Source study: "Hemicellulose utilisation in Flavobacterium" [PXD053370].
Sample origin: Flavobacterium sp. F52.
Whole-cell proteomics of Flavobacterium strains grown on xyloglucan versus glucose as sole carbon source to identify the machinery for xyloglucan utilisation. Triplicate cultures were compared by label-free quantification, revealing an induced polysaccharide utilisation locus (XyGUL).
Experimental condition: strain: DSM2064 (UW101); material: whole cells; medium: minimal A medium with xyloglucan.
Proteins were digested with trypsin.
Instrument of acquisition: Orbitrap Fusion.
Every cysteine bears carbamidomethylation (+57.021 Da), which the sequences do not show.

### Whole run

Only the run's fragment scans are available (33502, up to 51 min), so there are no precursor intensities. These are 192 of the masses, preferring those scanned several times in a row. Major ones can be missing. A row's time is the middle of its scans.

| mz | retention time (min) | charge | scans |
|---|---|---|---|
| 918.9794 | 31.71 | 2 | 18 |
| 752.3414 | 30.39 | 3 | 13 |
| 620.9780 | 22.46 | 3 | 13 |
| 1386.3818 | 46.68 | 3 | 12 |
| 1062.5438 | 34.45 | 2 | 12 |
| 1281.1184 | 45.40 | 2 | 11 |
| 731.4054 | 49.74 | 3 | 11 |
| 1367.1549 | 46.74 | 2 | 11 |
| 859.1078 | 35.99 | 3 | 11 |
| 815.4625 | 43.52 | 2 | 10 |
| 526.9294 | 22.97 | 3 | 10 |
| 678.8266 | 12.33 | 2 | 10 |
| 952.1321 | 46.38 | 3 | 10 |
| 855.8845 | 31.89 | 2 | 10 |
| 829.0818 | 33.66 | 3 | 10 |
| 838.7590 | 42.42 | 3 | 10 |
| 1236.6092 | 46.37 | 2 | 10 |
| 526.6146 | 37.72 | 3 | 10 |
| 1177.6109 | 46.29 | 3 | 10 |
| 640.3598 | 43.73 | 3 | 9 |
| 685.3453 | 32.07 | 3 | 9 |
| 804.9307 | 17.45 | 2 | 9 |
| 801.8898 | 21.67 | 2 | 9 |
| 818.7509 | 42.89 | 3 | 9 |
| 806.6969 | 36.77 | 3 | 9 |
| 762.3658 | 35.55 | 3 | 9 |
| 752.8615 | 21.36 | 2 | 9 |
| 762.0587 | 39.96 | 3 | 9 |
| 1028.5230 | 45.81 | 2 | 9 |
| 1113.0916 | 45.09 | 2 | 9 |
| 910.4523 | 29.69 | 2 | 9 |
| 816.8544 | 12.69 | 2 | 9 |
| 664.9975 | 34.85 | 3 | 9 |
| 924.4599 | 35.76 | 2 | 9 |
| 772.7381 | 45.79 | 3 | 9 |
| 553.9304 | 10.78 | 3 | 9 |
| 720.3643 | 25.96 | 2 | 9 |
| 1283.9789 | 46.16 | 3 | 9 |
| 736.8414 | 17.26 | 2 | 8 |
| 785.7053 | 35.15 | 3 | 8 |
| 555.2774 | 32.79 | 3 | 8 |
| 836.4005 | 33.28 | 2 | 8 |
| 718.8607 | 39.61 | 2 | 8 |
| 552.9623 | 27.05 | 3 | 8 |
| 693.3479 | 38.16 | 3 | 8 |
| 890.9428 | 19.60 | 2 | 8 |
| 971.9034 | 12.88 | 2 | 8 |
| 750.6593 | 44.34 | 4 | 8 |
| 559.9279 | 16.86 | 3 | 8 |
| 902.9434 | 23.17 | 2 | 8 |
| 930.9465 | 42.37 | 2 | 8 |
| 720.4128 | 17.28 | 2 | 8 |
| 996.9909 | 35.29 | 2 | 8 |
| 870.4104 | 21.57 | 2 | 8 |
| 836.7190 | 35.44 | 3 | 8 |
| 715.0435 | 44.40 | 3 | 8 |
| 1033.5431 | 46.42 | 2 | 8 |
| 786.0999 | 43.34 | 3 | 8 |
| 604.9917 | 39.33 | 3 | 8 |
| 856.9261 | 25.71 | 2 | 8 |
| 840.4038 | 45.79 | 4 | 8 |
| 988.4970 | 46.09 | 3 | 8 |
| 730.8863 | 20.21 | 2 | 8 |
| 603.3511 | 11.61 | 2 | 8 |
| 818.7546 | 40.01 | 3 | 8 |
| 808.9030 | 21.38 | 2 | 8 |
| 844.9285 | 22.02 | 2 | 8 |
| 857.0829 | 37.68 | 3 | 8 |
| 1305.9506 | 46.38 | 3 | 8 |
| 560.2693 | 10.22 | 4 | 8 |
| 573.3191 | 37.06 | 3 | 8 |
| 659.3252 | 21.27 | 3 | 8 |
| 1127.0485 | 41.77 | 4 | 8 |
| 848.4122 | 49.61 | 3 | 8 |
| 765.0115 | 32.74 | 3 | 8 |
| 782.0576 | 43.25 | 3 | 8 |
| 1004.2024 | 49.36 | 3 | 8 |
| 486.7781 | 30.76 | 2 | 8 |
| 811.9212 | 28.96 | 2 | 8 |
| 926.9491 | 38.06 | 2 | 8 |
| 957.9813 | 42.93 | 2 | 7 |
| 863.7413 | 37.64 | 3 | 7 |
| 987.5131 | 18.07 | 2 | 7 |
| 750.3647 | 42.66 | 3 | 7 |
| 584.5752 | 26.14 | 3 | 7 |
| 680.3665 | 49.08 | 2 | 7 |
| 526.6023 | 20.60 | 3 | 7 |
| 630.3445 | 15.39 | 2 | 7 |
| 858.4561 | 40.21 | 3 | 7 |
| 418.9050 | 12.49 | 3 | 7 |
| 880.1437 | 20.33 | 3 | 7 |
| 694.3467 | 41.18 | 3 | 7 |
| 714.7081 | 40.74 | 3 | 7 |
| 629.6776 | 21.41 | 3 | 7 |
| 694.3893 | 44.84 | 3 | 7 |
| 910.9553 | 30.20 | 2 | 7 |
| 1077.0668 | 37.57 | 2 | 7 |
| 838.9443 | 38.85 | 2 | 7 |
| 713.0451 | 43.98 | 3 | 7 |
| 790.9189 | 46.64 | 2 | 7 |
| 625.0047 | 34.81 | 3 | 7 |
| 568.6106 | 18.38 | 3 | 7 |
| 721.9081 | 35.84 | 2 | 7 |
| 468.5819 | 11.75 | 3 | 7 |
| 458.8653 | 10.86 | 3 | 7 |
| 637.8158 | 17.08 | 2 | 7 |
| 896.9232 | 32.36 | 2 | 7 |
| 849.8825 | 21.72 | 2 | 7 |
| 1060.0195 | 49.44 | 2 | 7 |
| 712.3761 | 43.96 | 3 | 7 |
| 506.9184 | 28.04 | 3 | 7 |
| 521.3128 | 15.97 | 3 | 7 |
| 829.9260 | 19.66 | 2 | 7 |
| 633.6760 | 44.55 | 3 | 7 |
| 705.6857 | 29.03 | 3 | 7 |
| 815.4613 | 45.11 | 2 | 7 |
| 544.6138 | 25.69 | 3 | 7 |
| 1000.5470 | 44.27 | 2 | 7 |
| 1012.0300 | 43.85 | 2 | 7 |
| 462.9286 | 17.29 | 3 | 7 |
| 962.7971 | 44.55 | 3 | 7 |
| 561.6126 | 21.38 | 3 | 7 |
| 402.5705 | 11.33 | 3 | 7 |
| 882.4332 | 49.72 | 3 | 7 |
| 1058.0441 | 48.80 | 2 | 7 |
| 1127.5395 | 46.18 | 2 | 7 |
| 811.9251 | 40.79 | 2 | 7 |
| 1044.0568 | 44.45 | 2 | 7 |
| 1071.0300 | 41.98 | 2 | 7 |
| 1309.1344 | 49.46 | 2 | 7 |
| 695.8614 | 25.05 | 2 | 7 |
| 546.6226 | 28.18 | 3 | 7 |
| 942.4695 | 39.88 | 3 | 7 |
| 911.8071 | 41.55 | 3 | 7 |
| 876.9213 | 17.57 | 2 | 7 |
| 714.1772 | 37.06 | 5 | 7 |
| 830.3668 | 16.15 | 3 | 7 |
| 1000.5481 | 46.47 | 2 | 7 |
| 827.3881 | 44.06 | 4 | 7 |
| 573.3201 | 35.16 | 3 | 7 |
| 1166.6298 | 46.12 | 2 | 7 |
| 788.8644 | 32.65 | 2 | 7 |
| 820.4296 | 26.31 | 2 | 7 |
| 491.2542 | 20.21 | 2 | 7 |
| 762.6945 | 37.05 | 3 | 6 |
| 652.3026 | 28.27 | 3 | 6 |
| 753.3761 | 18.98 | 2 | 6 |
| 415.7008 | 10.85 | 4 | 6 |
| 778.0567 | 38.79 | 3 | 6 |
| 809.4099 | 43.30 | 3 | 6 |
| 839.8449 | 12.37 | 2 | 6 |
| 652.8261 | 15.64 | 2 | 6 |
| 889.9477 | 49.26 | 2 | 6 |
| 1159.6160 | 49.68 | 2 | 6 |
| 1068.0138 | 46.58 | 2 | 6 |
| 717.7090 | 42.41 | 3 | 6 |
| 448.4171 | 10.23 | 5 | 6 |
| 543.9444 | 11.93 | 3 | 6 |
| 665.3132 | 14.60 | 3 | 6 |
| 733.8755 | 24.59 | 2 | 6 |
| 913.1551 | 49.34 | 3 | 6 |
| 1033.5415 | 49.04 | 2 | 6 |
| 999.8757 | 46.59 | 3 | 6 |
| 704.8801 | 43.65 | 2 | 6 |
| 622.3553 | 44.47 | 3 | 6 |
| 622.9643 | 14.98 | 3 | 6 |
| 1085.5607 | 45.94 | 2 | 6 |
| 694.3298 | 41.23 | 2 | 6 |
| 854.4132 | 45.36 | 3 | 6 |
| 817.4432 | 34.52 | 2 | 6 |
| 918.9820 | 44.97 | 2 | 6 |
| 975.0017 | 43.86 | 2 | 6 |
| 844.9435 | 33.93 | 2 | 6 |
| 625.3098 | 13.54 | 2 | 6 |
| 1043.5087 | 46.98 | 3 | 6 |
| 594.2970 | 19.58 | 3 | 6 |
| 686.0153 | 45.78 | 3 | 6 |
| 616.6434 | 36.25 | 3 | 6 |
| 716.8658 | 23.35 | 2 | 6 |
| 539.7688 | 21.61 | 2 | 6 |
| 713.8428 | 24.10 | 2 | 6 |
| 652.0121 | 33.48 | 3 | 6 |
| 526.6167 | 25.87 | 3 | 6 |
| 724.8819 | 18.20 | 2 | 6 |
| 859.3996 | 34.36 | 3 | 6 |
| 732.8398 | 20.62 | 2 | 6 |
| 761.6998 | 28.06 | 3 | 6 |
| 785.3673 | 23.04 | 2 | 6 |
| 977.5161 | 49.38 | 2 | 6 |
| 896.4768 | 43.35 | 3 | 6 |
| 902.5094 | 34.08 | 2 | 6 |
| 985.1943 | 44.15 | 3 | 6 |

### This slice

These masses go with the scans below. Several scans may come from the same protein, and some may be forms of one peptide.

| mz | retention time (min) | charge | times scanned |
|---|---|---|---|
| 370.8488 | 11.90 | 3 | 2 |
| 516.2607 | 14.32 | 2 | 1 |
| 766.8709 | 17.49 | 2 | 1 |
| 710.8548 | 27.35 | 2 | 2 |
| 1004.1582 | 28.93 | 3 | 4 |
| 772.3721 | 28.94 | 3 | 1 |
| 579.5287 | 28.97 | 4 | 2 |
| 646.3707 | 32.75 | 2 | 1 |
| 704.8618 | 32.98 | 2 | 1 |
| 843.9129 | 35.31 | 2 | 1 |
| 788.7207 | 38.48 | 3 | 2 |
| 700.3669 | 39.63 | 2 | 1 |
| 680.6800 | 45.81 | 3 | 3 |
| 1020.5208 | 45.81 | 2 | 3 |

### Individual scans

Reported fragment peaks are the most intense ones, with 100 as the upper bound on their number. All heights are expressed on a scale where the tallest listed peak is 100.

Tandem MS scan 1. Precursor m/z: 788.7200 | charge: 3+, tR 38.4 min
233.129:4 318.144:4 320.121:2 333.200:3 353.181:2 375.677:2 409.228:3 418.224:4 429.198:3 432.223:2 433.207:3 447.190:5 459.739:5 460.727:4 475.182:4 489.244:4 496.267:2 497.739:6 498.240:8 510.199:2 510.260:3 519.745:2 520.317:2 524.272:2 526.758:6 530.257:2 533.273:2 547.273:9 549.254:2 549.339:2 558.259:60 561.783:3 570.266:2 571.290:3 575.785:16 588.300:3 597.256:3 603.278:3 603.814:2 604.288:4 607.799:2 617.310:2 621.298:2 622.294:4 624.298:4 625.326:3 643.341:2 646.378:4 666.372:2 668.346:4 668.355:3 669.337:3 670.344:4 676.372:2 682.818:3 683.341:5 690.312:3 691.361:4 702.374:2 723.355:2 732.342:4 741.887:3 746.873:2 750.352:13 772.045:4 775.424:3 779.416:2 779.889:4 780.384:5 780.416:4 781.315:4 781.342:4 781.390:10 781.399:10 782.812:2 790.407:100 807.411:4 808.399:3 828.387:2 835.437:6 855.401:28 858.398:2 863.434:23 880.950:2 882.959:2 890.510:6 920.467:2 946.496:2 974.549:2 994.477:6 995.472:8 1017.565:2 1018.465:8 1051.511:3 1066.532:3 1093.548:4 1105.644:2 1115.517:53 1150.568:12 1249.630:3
Leading candidate: EIQHNQLMVGVPYGEVMTYR (high, 99%)
Labelled peaks: internal-PYG (318.144) | b3-H2O (353.181) | b6(2+) (375.677) | b7(2+) (432.223) | internal-PYGE (447.190) | b8(2+) (497.739) | b8(2+) iso1 (498.240) | b9(2+) (547.273) | y9-H2O(2+) (549.254) | y9(2+) (558.259) | y4 (570.266) | b10(2+) (575.785) | b5-H2O (604.288) | y10(2+) (607.799) | b5 (622.294) | b11(2+) (625.326) | y5 (669.337) | b6-H2O (732.342) | b13-NH3(2+) (746.873) | b6 (750.352) | y6-NH3 (781.342) | a7 (835.437) | y7 (855.401) | b7 (863.434) | b8 (994.477) | y8 (1018.465) | b9 (1093.548) | y9 (1115.517) | b10 (1150.568) | b11 (1249.630)

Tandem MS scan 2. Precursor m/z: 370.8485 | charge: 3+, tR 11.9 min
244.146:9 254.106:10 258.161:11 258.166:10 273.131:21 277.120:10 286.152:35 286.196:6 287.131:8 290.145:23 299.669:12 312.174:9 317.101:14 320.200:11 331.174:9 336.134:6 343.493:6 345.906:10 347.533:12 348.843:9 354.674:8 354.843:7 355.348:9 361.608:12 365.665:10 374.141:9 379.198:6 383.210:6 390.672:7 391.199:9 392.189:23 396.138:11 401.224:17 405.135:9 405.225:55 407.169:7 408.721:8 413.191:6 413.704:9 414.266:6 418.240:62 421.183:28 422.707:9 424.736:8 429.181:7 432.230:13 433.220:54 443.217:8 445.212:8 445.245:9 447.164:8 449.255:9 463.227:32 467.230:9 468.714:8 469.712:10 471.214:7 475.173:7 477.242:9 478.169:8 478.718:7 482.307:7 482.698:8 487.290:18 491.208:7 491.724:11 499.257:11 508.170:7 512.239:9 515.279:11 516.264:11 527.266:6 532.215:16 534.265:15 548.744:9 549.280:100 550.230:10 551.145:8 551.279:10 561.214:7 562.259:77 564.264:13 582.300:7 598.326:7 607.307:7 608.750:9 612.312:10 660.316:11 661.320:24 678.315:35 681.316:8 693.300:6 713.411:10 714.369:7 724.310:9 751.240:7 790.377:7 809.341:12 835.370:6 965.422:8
Leading candidate: REFEMDRK (medium, 80%) / anything else (very low, 20%)
Labelled peaks: a2 (258.161) | b2 (286.152) | a3 (405.225) | y3 (418.240) | b3 (433.220) | y7-H2O(2+) (468.714) | internal-EMDR (532.215) | a4 (534.265) | y4 (549.280) | b4 (562.259) | y5-H2O (660.316) | y5 (678.315) | b5 (693.300)

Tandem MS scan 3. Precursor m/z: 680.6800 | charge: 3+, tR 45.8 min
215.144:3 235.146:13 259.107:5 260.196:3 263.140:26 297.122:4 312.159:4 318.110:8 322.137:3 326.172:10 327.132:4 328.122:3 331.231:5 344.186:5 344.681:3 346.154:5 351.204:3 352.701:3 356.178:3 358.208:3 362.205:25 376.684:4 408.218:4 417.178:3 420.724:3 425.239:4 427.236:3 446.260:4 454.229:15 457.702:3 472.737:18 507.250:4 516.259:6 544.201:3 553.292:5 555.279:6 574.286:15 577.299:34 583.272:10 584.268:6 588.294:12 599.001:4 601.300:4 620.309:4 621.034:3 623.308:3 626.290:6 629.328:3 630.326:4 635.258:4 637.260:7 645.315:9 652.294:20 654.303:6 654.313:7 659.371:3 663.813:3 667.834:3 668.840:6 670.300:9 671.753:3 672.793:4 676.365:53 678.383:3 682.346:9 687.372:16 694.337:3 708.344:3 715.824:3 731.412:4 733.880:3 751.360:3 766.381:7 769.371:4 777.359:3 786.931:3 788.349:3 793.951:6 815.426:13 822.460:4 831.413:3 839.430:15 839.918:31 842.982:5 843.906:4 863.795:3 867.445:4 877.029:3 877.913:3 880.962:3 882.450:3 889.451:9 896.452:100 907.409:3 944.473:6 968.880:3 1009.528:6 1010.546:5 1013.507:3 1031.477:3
Leading candidate: VYVPDIQESLGYVMDAIK (high, 99%)
Labelled peaks: a2 (235.146) | y2 (260.196) | b2 (263.140) | internal-MDA (318.110) | internal-PDI (326.172) | y3 (331.231) | b3 (362.205) | internal-VMDA (417.178) | internal-VPDI (425.239) | y4 (446.260) | internal-PDIQ (454.229) | b5 (574.286) | y5 (577.299) | internal-PDIQE (583.272) | a6 (659.371) | internal-PDIQES (670.300) | y6 (676.365) | b6 (687.372) | y13(2+) (733.880) | b7 (815.426) | y15-NH3(2+) (831.413) | y7 (839.430) | y15(2+) (839.918) | y16(2+) (889.451) | y8 (896.452) | b8 (944.473) | y9 (1009.528)

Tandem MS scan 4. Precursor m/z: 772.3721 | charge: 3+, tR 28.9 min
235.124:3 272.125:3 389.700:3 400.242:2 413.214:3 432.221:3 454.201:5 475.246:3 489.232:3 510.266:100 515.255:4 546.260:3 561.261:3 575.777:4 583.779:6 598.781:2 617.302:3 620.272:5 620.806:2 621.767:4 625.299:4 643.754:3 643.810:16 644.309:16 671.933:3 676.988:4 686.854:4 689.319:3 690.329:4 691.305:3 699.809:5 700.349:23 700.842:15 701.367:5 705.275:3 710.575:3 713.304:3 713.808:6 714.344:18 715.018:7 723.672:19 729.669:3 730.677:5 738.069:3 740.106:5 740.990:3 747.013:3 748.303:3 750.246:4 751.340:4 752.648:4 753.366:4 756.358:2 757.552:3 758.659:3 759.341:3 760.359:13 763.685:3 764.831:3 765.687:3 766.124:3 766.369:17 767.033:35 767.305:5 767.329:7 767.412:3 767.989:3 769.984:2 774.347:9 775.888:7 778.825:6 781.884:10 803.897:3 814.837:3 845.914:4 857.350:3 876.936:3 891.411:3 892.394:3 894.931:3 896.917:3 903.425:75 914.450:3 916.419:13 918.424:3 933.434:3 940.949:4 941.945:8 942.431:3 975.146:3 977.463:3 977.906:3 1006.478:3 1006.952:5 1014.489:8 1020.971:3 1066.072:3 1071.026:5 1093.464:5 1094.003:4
Leading candidate: SSLFNTDRIDHLYQDPHEK (high, 99%)
Labelled peaks: y3 (413.214) | y4 (510.266) | y8(2+) (515.255) | y9(2+) (583.779) | y5 (625.299) | b11(2+) (643.810) | b11(2+) iso1 (644.309) | y11-NH3(2+) (689.319) | b12(2+) (700.349) | prec-H2O(3+) (766.369) | y12(2+) (775.888) | b13(2+) (781.884) | b14(2+) (845.914) | b15(2+) (903.425) | y7 (916.419) | y15(2+) (940.949) | y16(2+) (1014.489) | y17(2+) (1071.026)

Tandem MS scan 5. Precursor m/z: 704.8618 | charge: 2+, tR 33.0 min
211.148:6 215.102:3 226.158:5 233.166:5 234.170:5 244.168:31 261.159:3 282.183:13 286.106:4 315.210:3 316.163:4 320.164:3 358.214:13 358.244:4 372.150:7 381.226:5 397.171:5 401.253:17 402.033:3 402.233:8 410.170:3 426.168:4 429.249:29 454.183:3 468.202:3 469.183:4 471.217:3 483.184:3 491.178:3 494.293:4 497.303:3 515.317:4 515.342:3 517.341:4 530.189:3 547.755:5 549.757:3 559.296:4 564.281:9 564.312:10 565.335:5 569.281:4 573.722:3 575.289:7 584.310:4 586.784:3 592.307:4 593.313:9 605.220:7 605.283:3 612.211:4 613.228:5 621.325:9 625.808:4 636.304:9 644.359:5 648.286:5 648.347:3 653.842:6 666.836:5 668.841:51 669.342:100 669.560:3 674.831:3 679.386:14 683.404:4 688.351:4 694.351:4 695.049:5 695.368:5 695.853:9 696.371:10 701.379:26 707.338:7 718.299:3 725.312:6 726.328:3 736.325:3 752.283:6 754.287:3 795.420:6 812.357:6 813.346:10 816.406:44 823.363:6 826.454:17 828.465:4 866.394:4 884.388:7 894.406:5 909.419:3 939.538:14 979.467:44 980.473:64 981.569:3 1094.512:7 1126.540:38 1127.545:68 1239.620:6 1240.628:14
Leading candidate: APIFYDGEISAPK with an M+1 precursor (fairly high, 90%)
Labelled peaks: y2 (244.168) | b3 (282.183) | internal-PIF (358.214) | a4 (401.253) | y4 (402.233) | b4 (429.249) | internal-FYDG (483.184) | y5-H2O (497.303) | y5 (515.317) | a5 (564.312) | b5 (592.307) | b5 iso1 (593.313) | internal-PIFYD (636.304) | y6 (644.359) | y12(2+) (668.841) | y12(2+) iso1 (669.342) | prec-NH3(2+) (695.853) | y7 (701.379) | b6 (707.338) | y8 (816.406) | y9 (979.467) | y9 iso1 (980.473) | y10 (1126.540) | y10 iso1 (1127.545) | y11 (1239.620) | y11 iso1 (1240.628)

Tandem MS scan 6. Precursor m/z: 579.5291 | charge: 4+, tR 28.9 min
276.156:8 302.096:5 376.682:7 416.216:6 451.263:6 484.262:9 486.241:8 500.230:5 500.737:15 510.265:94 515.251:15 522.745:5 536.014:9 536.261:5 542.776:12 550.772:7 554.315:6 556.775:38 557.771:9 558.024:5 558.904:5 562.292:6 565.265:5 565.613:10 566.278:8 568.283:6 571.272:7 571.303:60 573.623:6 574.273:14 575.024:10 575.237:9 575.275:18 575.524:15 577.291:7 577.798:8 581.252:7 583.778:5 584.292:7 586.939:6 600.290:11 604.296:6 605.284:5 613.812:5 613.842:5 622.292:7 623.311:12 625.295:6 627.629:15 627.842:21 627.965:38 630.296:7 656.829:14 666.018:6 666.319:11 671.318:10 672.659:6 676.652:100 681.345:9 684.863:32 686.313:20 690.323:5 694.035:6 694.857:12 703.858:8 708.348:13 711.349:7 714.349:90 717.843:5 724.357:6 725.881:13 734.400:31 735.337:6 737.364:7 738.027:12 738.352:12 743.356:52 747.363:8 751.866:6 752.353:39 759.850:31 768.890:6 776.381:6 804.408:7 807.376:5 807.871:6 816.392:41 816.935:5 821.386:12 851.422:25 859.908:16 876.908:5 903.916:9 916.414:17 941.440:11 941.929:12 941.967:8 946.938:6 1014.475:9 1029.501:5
The same neutral mass as scan 4, at another charge and at about the same time. Recurring here: scan 4's y4, y5, y7, y8(2+), y9(2+) and y16(2+).
Leading candidate: SSLFNTDRIDHLYQDPHEK (high, 99%)
Labelled peaks: y2 (276.156) | y4 (510.265) | y8(2+) (515.251) | y17(4+) (536.014) | y17(4+) iso1 (536.261) | y18(4+) (557.771) | y18(4+) iso1 (558.024) | b10-H2O(2+) (566.278) | prec-H2O(4+) (575.024) | b10(2+) (575.275) | y9(2+) (583.778) | y5 (625.295) | y15(3+) (627.629) | y16(3+) (676.652) | y17(3+) (714.349) | y6-H2O (735.337) | y18(3+) (743.356) | y7 (916.414) | y16(2+) (1014.475) | y8 (1029.501)

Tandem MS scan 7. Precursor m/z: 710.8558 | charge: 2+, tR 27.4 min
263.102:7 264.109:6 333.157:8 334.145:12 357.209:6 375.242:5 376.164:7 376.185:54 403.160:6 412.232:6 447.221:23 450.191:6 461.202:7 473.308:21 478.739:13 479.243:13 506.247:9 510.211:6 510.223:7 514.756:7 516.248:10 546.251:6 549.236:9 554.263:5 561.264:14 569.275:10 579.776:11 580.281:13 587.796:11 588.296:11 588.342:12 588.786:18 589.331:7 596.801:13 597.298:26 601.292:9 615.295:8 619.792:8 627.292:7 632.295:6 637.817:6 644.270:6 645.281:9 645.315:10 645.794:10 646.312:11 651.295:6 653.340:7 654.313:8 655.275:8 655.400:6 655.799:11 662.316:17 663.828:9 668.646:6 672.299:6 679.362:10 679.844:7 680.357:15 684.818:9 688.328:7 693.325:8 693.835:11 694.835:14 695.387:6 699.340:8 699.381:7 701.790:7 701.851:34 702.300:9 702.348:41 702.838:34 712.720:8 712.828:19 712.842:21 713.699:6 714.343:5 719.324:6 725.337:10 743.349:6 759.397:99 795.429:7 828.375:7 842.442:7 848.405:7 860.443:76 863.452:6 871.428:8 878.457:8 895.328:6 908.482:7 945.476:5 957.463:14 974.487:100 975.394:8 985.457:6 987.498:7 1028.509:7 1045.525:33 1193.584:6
Leading candidate: IDFANTGNDVNIK (high, 99%)
Labelled peaks: internal-DF (263.102) | internal-FAN (333.157) | y3-NH3 (357.209) | b3 (376.185) | b4 (447.221) | y4 (473.308) | y9-H2O(2+) (478.739) | y9-H2O(2+) iso1 (479.243) | y10-NH3(2+) (514.756) | b5 (561.264) | y11-H2O(2+) (587.796) | y11-H2O(2+) iso1 (588.296) | y11(2+) (596.801) | b6-NH3 (645.281) | y12-H2O(2+) (645.315) | y12-NH3(2+) (645.794) | y12(2+) (654.313) | b6 (662.316) | prec-H2O(2+) (701.851) | b7-NH3 (702.300) | prec-NH3(2+) (702.348) | y7 (759.397) | y8-H2O (842.442) | y8 (860.443) | y9-NH3 (957.463) | y9 (974.487) | y10 (1045.525)

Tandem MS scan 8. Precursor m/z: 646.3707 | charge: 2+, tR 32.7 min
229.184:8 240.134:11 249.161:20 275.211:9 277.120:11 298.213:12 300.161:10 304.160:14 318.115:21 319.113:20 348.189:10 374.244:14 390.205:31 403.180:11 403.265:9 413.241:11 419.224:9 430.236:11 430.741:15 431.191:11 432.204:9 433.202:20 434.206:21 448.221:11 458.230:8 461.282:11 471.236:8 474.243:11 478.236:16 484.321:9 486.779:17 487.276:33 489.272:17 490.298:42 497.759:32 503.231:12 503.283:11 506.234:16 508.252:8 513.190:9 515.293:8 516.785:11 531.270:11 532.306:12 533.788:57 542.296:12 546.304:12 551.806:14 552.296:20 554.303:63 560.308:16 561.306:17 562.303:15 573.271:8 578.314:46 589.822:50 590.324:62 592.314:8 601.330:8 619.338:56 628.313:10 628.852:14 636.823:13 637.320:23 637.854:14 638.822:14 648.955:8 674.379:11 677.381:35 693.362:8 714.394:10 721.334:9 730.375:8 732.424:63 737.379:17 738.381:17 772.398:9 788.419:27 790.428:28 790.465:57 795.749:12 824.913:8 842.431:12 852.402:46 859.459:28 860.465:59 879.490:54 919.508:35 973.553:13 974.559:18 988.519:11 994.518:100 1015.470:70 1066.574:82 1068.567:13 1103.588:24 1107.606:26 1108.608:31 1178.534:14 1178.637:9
Leading candidate: IALDFLESQKK (fairly high, 90%)
Protein: Alanine racemase (NU08_0905, A0A444W2J3, Flavobacterium anhuiense)
Labelled peaks: y2 (275.211) | b3 (298.213) | y3 (403.265) | b4 (413.241) | internal-LDFL (489.272) | y4 (490.298) | y8(2+) (497.759) | b5-H2O (542.296) | y9(2+) (554.303) | b5 (560.308) | y10(2+) (589.822) | y10(2+) iso1 (590.324) | y5-H2O (601.330) | y5 (619.338) | prec-NH3(2+) (637.854) | y6 (732.424) | y7 (879.490) | y8 (994.518) | y9 (1107.606) | y9 iso1 (1108.608) | y10 (1178.637)
Probably mixed in: LIFEIVSTDKK/2 at m/z 646.88, with b3 (374.244) | b4 (503.283) | y5 (578.314) | y6 (677.381) | y7 (790.465) | y8 (919.508) | y9 (1066.574)

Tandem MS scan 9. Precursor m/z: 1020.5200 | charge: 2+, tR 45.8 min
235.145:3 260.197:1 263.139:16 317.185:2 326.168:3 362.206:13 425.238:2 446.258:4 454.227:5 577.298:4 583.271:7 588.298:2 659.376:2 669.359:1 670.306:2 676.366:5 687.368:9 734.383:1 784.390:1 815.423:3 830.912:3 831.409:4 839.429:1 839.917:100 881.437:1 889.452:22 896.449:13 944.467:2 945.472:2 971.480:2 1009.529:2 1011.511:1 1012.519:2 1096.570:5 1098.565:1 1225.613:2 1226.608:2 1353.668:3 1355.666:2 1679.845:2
Same neutral mass as scan 3, at another charge and at about the same time. The peaks in common include that scan's y4, y5, y6, y7, y8, y9, y15(2+) and y16(2+).
Leading candidate: VYVPDIQESLGYVMDAIK (high, 99%)
Labelled peaks: a2 (235.145) | y2 (260.197) | b2 (263.139) | internal-PDI (326.168) | b3 (362.206) | internal-VPDI (425.238) | y4 (446.258) | internal-PDIQ (454.227) | y5 (577.298) | internal-PDIQE (583.271) | a6 (659.376) | b6-H2O (669.359) | internal-PDIQES (670.306) | y6 (676.366) | b6 (687.368) | b7 (815.423) | y15-H2O(2+) (830.912) | y15-NH3(2+) (831.409) | y7 (839.429) | y15(2+) (839.917) | y16(2+) (889.452) | y8 (896.449) | b8 (944.467) | y9 (1009.529) | prec-H2O(2+) (1011.511) | y10 (1096.570) | y11 (1225.613) | y11 iso1 (1226.608) | y12 (1353.668)

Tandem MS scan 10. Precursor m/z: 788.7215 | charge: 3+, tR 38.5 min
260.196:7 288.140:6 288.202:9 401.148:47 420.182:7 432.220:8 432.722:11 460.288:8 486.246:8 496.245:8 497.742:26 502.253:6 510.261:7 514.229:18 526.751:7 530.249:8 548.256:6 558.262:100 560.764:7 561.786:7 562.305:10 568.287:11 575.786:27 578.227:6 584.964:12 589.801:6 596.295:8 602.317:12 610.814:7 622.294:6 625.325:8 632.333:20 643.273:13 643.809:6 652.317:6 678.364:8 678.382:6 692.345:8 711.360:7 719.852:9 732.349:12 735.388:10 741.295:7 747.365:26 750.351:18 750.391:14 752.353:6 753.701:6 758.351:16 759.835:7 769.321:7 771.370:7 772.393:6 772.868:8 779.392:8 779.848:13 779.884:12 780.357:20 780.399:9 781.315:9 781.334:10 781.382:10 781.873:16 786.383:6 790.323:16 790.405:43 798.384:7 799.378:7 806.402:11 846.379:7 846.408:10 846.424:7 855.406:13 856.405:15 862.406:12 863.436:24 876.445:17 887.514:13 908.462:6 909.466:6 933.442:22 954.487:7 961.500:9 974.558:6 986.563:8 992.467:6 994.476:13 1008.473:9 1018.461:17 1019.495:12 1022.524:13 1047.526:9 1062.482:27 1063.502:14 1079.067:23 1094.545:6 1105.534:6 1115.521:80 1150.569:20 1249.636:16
The same precursor as scan 1 and at about the same time. The peaks in common include scan 1's b10, b10(2+), b11, b11(2+), y7, y8, y9 and y9(2+).
Leading candidate: EIQHNQLMVGVPYGEVMTYR (fairly high, 90%)
Labelled peaks: internal-MVG (288.140) | b7(2+) (432.220) | b8(2+) (497.742) | y9(2+) (558.262) | b10(2+) (575.786) | b5 (622.294) | b11(2+) (625.325) | y5-NH3 (652.317) | b6-H2O (732.349) | b6 (750.351) | y6 (798.384) | b7-NH3 (846.408) | y7 (855.406) | b7 (863.436) | b8 (994.476) | y8 (1018.461) | y9 (1115.521) | b10 (1150.569) | b11 (1249.636)

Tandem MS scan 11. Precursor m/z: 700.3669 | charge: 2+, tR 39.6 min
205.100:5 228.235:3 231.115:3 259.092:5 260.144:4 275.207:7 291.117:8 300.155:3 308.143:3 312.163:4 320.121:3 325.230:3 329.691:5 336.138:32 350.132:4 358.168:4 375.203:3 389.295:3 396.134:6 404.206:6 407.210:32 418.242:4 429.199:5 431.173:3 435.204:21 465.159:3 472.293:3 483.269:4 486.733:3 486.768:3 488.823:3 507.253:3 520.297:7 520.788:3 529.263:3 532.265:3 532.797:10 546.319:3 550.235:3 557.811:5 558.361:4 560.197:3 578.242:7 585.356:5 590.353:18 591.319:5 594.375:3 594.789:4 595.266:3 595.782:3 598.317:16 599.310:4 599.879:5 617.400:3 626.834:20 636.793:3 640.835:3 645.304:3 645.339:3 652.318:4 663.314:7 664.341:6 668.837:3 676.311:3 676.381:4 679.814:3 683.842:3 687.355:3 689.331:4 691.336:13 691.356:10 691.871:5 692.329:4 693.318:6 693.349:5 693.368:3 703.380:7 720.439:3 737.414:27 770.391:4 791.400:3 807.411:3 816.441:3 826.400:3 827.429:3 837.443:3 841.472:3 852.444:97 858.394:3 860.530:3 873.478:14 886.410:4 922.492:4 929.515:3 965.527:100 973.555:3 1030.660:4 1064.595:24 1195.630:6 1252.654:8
Leading candidate: FGMVIDFSDLKK (high, 99%)
Protein: a variant or close relative of 6-carboxy-5,6,7,8-tetrahydropterin synthase (BWK62_04280, A0A246GCF7, Flavobacterium columnare)
Labelled peaks: b2 (205.100) | internal-MV (231.115) | y2 (275.207) | a3 (308.143) | b3 (336.138) | internal-DFS (350.132) | a4 (407.210) | b4 (435.204) | internal-DFSD (465.159) | y8(2+) (483.269) | y9(2+) (532.797) | y5 (590.353) | y10(2+) (598.317) | y11(2+) (626.834) | b6-H2O (645.304) | b6 (663.314) | prec-H2O(2+) (691.356) | y6 (737.414) | y7 (852.444) | y8 (965.527) | y9 (1064.595) | y10 (1195.630) | y11 (1252.654)

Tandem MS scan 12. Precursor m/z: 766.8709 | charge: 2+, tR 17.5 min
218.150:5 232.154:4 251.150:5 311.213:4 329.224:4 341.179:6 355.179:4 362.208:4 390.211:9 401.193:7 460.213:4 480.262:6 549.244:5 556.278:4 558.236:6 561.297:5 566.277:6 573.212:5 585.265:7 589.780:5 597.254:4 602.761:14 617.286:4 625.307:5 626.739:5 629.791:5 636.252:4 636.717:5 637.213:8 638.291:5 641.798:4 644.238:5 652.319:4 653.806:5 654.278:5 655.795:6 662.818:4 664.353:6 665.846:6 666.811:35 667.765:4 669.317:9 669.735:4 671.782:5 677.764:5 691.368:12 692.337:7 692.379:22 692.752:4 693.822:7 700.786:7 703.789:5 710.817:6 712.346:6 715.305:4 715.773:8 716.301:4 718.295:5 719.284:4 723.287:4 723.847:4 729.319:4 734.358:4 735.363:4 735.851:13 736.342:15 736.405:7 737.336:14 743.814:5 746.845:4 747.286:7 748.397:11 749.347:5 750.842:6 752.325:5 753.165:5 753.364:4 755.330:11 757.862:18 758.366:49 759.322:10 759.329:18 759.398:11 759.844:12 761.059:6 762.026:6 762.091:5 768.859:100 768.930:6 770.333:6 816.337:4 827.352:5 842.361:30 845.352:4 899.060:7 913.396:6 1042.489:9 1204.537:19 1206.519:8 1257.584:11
Leading candidate: KFNTSISTNDSYR (high, 99%)
Labelled peaks: b3 (390.211) | b11-NH3(2+) (589.780) | y5 (654.278) | b6 (691.368) | y12-H2O(2+) (693.822) | y6-H2O (737.336) | y6 (755.330) | prec-H2O(2+) (757.862) | prec-NH3(2+) (758.366) | y7 (842.361) | y9 (1042.489) | y11 (1257.584)

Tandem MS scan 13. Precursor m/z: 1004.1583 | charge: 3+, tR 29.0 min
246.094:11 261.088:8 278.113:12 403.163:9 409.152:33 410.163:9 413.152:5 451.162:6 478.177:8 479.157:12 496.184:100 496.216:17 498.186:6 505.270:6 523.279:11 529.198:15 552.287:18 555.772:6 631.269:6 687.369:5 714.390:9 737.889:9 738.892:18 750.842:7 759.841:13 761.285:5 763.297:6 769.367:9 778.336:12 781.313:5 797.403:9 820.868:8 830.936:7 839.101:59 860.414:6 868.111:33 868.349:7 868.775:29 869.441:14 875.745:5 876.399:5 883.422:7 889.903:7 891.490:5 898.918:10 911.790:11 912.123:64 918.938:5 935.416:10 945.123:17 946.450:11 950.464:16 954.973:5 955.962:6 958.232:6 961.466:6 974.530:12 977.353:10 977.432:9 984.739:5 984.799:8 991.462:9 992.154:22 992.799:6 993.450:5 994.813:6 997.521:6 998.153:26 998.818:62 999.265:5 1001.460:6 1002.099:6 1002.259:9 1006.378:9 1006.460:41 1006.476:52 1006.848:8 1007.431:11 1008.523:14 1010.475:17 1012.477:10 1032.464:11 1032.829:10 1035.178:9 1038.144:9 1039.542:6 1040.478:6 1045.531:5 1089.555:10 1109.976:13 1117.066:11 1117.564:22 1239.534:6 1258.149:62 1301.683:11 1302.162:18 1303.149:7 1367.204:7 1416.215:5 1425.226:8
Leading candidate: no confident match

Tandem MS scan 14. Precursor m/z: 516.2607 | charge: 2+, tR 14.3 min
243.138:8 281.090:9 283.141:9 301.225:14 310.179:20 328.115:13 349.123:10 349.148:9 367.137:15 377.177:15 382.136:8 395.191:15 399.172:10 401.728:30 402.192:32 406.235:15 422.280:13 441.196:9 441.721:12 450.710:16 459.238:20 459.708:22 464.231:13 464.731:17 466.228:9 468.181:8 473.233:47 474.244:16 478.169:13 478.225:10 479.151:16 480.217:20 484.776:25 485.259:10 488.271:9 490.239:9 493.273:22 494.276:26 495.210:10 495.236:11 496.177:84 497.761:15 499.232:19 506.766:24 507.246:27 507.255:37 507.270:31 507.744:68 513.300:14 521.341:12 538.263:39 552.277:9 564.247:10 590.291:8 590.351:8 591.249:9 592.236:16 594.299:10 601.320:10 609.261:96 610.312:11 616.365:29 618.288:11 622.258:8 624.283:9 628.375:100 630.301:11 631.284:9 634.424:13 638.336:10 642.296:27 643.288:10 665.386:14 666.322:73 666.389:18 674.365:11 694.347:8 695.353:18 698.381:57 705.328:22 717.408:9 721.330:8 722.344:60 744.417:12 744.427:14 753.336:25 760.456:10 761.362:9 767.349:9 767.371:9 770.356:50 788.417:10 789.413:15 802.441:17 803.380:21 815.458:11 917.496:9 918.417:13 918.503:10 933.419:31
Leading candidate: NDHEIIYK (high, 99%)
Protein: RDD domain-containing protein (NU08_2460, A0A444VY48, Flavobacterium anhuiense)
Labelled peaks: y2 (310.179) | b3-H2O (349.123) | b3 (367.137) | internal-DHE (382.136) | y6(2+) (401.728) | y3-NH3 (406.235) | y7(2+) (459.238) | a4 (468.181) | b4-H2O (478.169) | b4-NH3 (479.151) | internal-HEII (493.273) | b4 (496.177) | prec-H2O(2+) (507.255) | prec-NH3(2+) (507.744) | b5-H2O (591.249) | b5-NH3 (592.236) | b5 (609.261) | y5 (665.386) | a6 (694.347) | b6-NH3 (705.328) | b6 (722.344) | y6 (802.441)

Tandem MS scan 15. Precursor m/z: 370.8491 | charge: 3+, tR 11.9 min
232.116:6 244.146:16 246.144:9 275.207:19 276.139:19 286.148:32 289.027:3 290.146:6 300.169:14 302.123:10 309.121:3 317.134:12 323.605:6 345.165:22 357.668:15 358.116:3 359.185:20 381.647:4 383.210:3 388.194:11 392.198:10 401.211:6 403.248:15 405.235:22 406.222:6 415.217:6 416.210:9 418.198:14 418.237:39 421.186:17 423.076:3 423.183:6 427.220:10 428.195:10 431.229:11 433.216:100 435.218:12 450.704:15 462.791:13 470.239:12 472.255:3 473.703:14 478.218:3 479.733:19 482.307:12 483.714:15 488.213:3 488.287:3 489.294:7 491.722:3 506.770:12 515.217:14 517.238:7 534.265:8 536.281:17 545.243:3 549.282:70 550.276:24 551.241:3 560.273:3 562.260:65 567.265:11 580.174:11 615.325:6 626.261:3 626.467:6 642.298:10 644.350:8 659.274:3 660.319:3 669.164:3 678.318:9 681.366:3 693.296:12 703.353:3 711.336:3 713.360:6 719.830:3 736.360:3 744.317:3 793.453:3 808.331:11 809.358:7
Leading candidate: REFEMDRK (high, 99%)
Labelled peaks: b2 (286.148) | y3-NH3 (401.211) | y3 (418.237) | b3 (433.216) | a4 (534.265) | y4 (549.282) | b4 (562.260) | y5 (678.318) | b5 (693.296)

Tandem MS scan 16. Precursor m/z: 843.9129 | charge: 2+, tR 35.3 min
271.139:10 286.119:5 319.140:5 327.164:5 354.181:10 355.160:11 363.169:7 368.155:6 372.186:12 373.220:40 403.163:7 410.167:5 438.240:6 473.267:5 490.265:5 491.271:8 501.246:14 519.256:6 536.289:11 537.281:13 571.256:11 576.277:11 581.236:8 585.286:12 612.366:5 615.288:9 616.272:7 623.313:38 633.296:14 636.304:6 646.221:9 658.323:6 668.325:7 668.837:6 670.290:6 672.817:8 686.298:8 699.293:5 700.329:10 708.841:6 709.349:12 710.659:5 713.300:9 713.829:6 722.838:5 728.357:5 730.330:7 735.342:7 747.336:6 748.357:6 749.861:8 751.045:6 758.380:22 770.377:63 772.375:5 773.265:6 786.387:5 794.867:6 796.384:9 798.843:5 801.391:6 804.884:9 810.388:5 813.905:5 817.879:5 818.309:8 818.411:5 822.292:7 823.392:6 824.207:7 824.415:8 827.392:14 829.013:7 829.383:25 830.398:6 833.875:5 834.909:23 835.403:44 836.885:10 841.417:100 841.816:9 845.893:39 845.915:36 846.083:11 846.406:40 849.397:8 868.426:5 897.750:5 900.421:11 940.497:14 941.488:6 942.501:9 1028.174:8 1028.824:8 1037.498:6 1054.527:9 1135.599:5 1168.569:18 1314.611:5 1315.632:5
Leading candidate: GNVTFNNVAFSYPTR (high, 99%)
Labelled peaks: b3 (271.139) | b4-NH3 (355.160) | b4 (372.186) | y3 (373.220) | b5-H2O (501.246) | b5 (519.256) | y10-NH3(2+) (576.277) | b6-H2O (615.288) | b6-NH3 (616.272) | y5 (623.313) | b6 (633.296) | y11(2+) (658.323) | y12-NH3(2+) (700.329) | y12(2+) (708.841) | b7 (747.336) | y13-NH3(2+) (749.861) | y13(2+) (758.380) | y6 (770.377) | a8 (818.411) | b8-NH3 (829.383) | prec-H2O(2+) (834.909) | prec-NH3(2+) (835.403) | y7 (841.417) | b8 (846.406) | b9-NH3 (900.421) | y9-NH3 (1037.498) | y9 (1054.527) | y10 (1168.569) | b12 (1314.611) | y11 (1315.632)

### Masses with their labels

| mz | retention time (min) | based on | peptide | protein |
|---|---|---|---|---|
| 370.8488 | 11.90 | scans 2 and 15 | REFEMDRK | - |
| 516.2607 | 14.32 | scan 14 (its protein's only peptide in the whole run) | NDHEIIYK | RDD domain-containing protein (A0A444VY48) (rests on one peptide) |
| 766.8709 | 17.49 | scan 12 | KFNTSISTNDSYR | - |
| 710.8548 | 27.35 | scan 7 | IDFANTGNDVNIK | - |
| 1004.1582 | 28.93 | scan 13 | unlabelled | - |
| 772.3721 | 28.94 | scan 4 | SSLFNTDRIDHLYQDPHEK | - |
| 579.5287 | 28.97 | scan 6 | SSLFNTDRIDHLYQDPHEK | - |
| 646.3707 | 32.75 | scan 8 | IALDFLESQKK | Alanine racemase (A0A444W2J3) |
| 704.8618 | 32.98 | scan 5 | APIFYDGEISAPK with an M+1 precursor | - |
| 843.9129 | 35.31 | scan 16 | GNVTFNNVAFSYPTR | - |
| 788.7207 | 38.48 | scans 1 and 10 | EIQHNQLMVGVPYGEVMTYR | - |
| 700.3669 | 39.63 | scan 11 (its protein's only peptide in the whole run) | FGMVIDFSDLKK | a variant or close relative of 6-carboxy-5,6,7,8-tetrahydropterin synthase (A0A246GCF7) (rests on one peptide) |
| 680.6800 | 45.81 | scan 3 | VYVPDIQESLGYVMDAIK | - |
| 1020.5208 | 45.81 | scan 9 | VYVPDIQESLGYVMDAIK | - |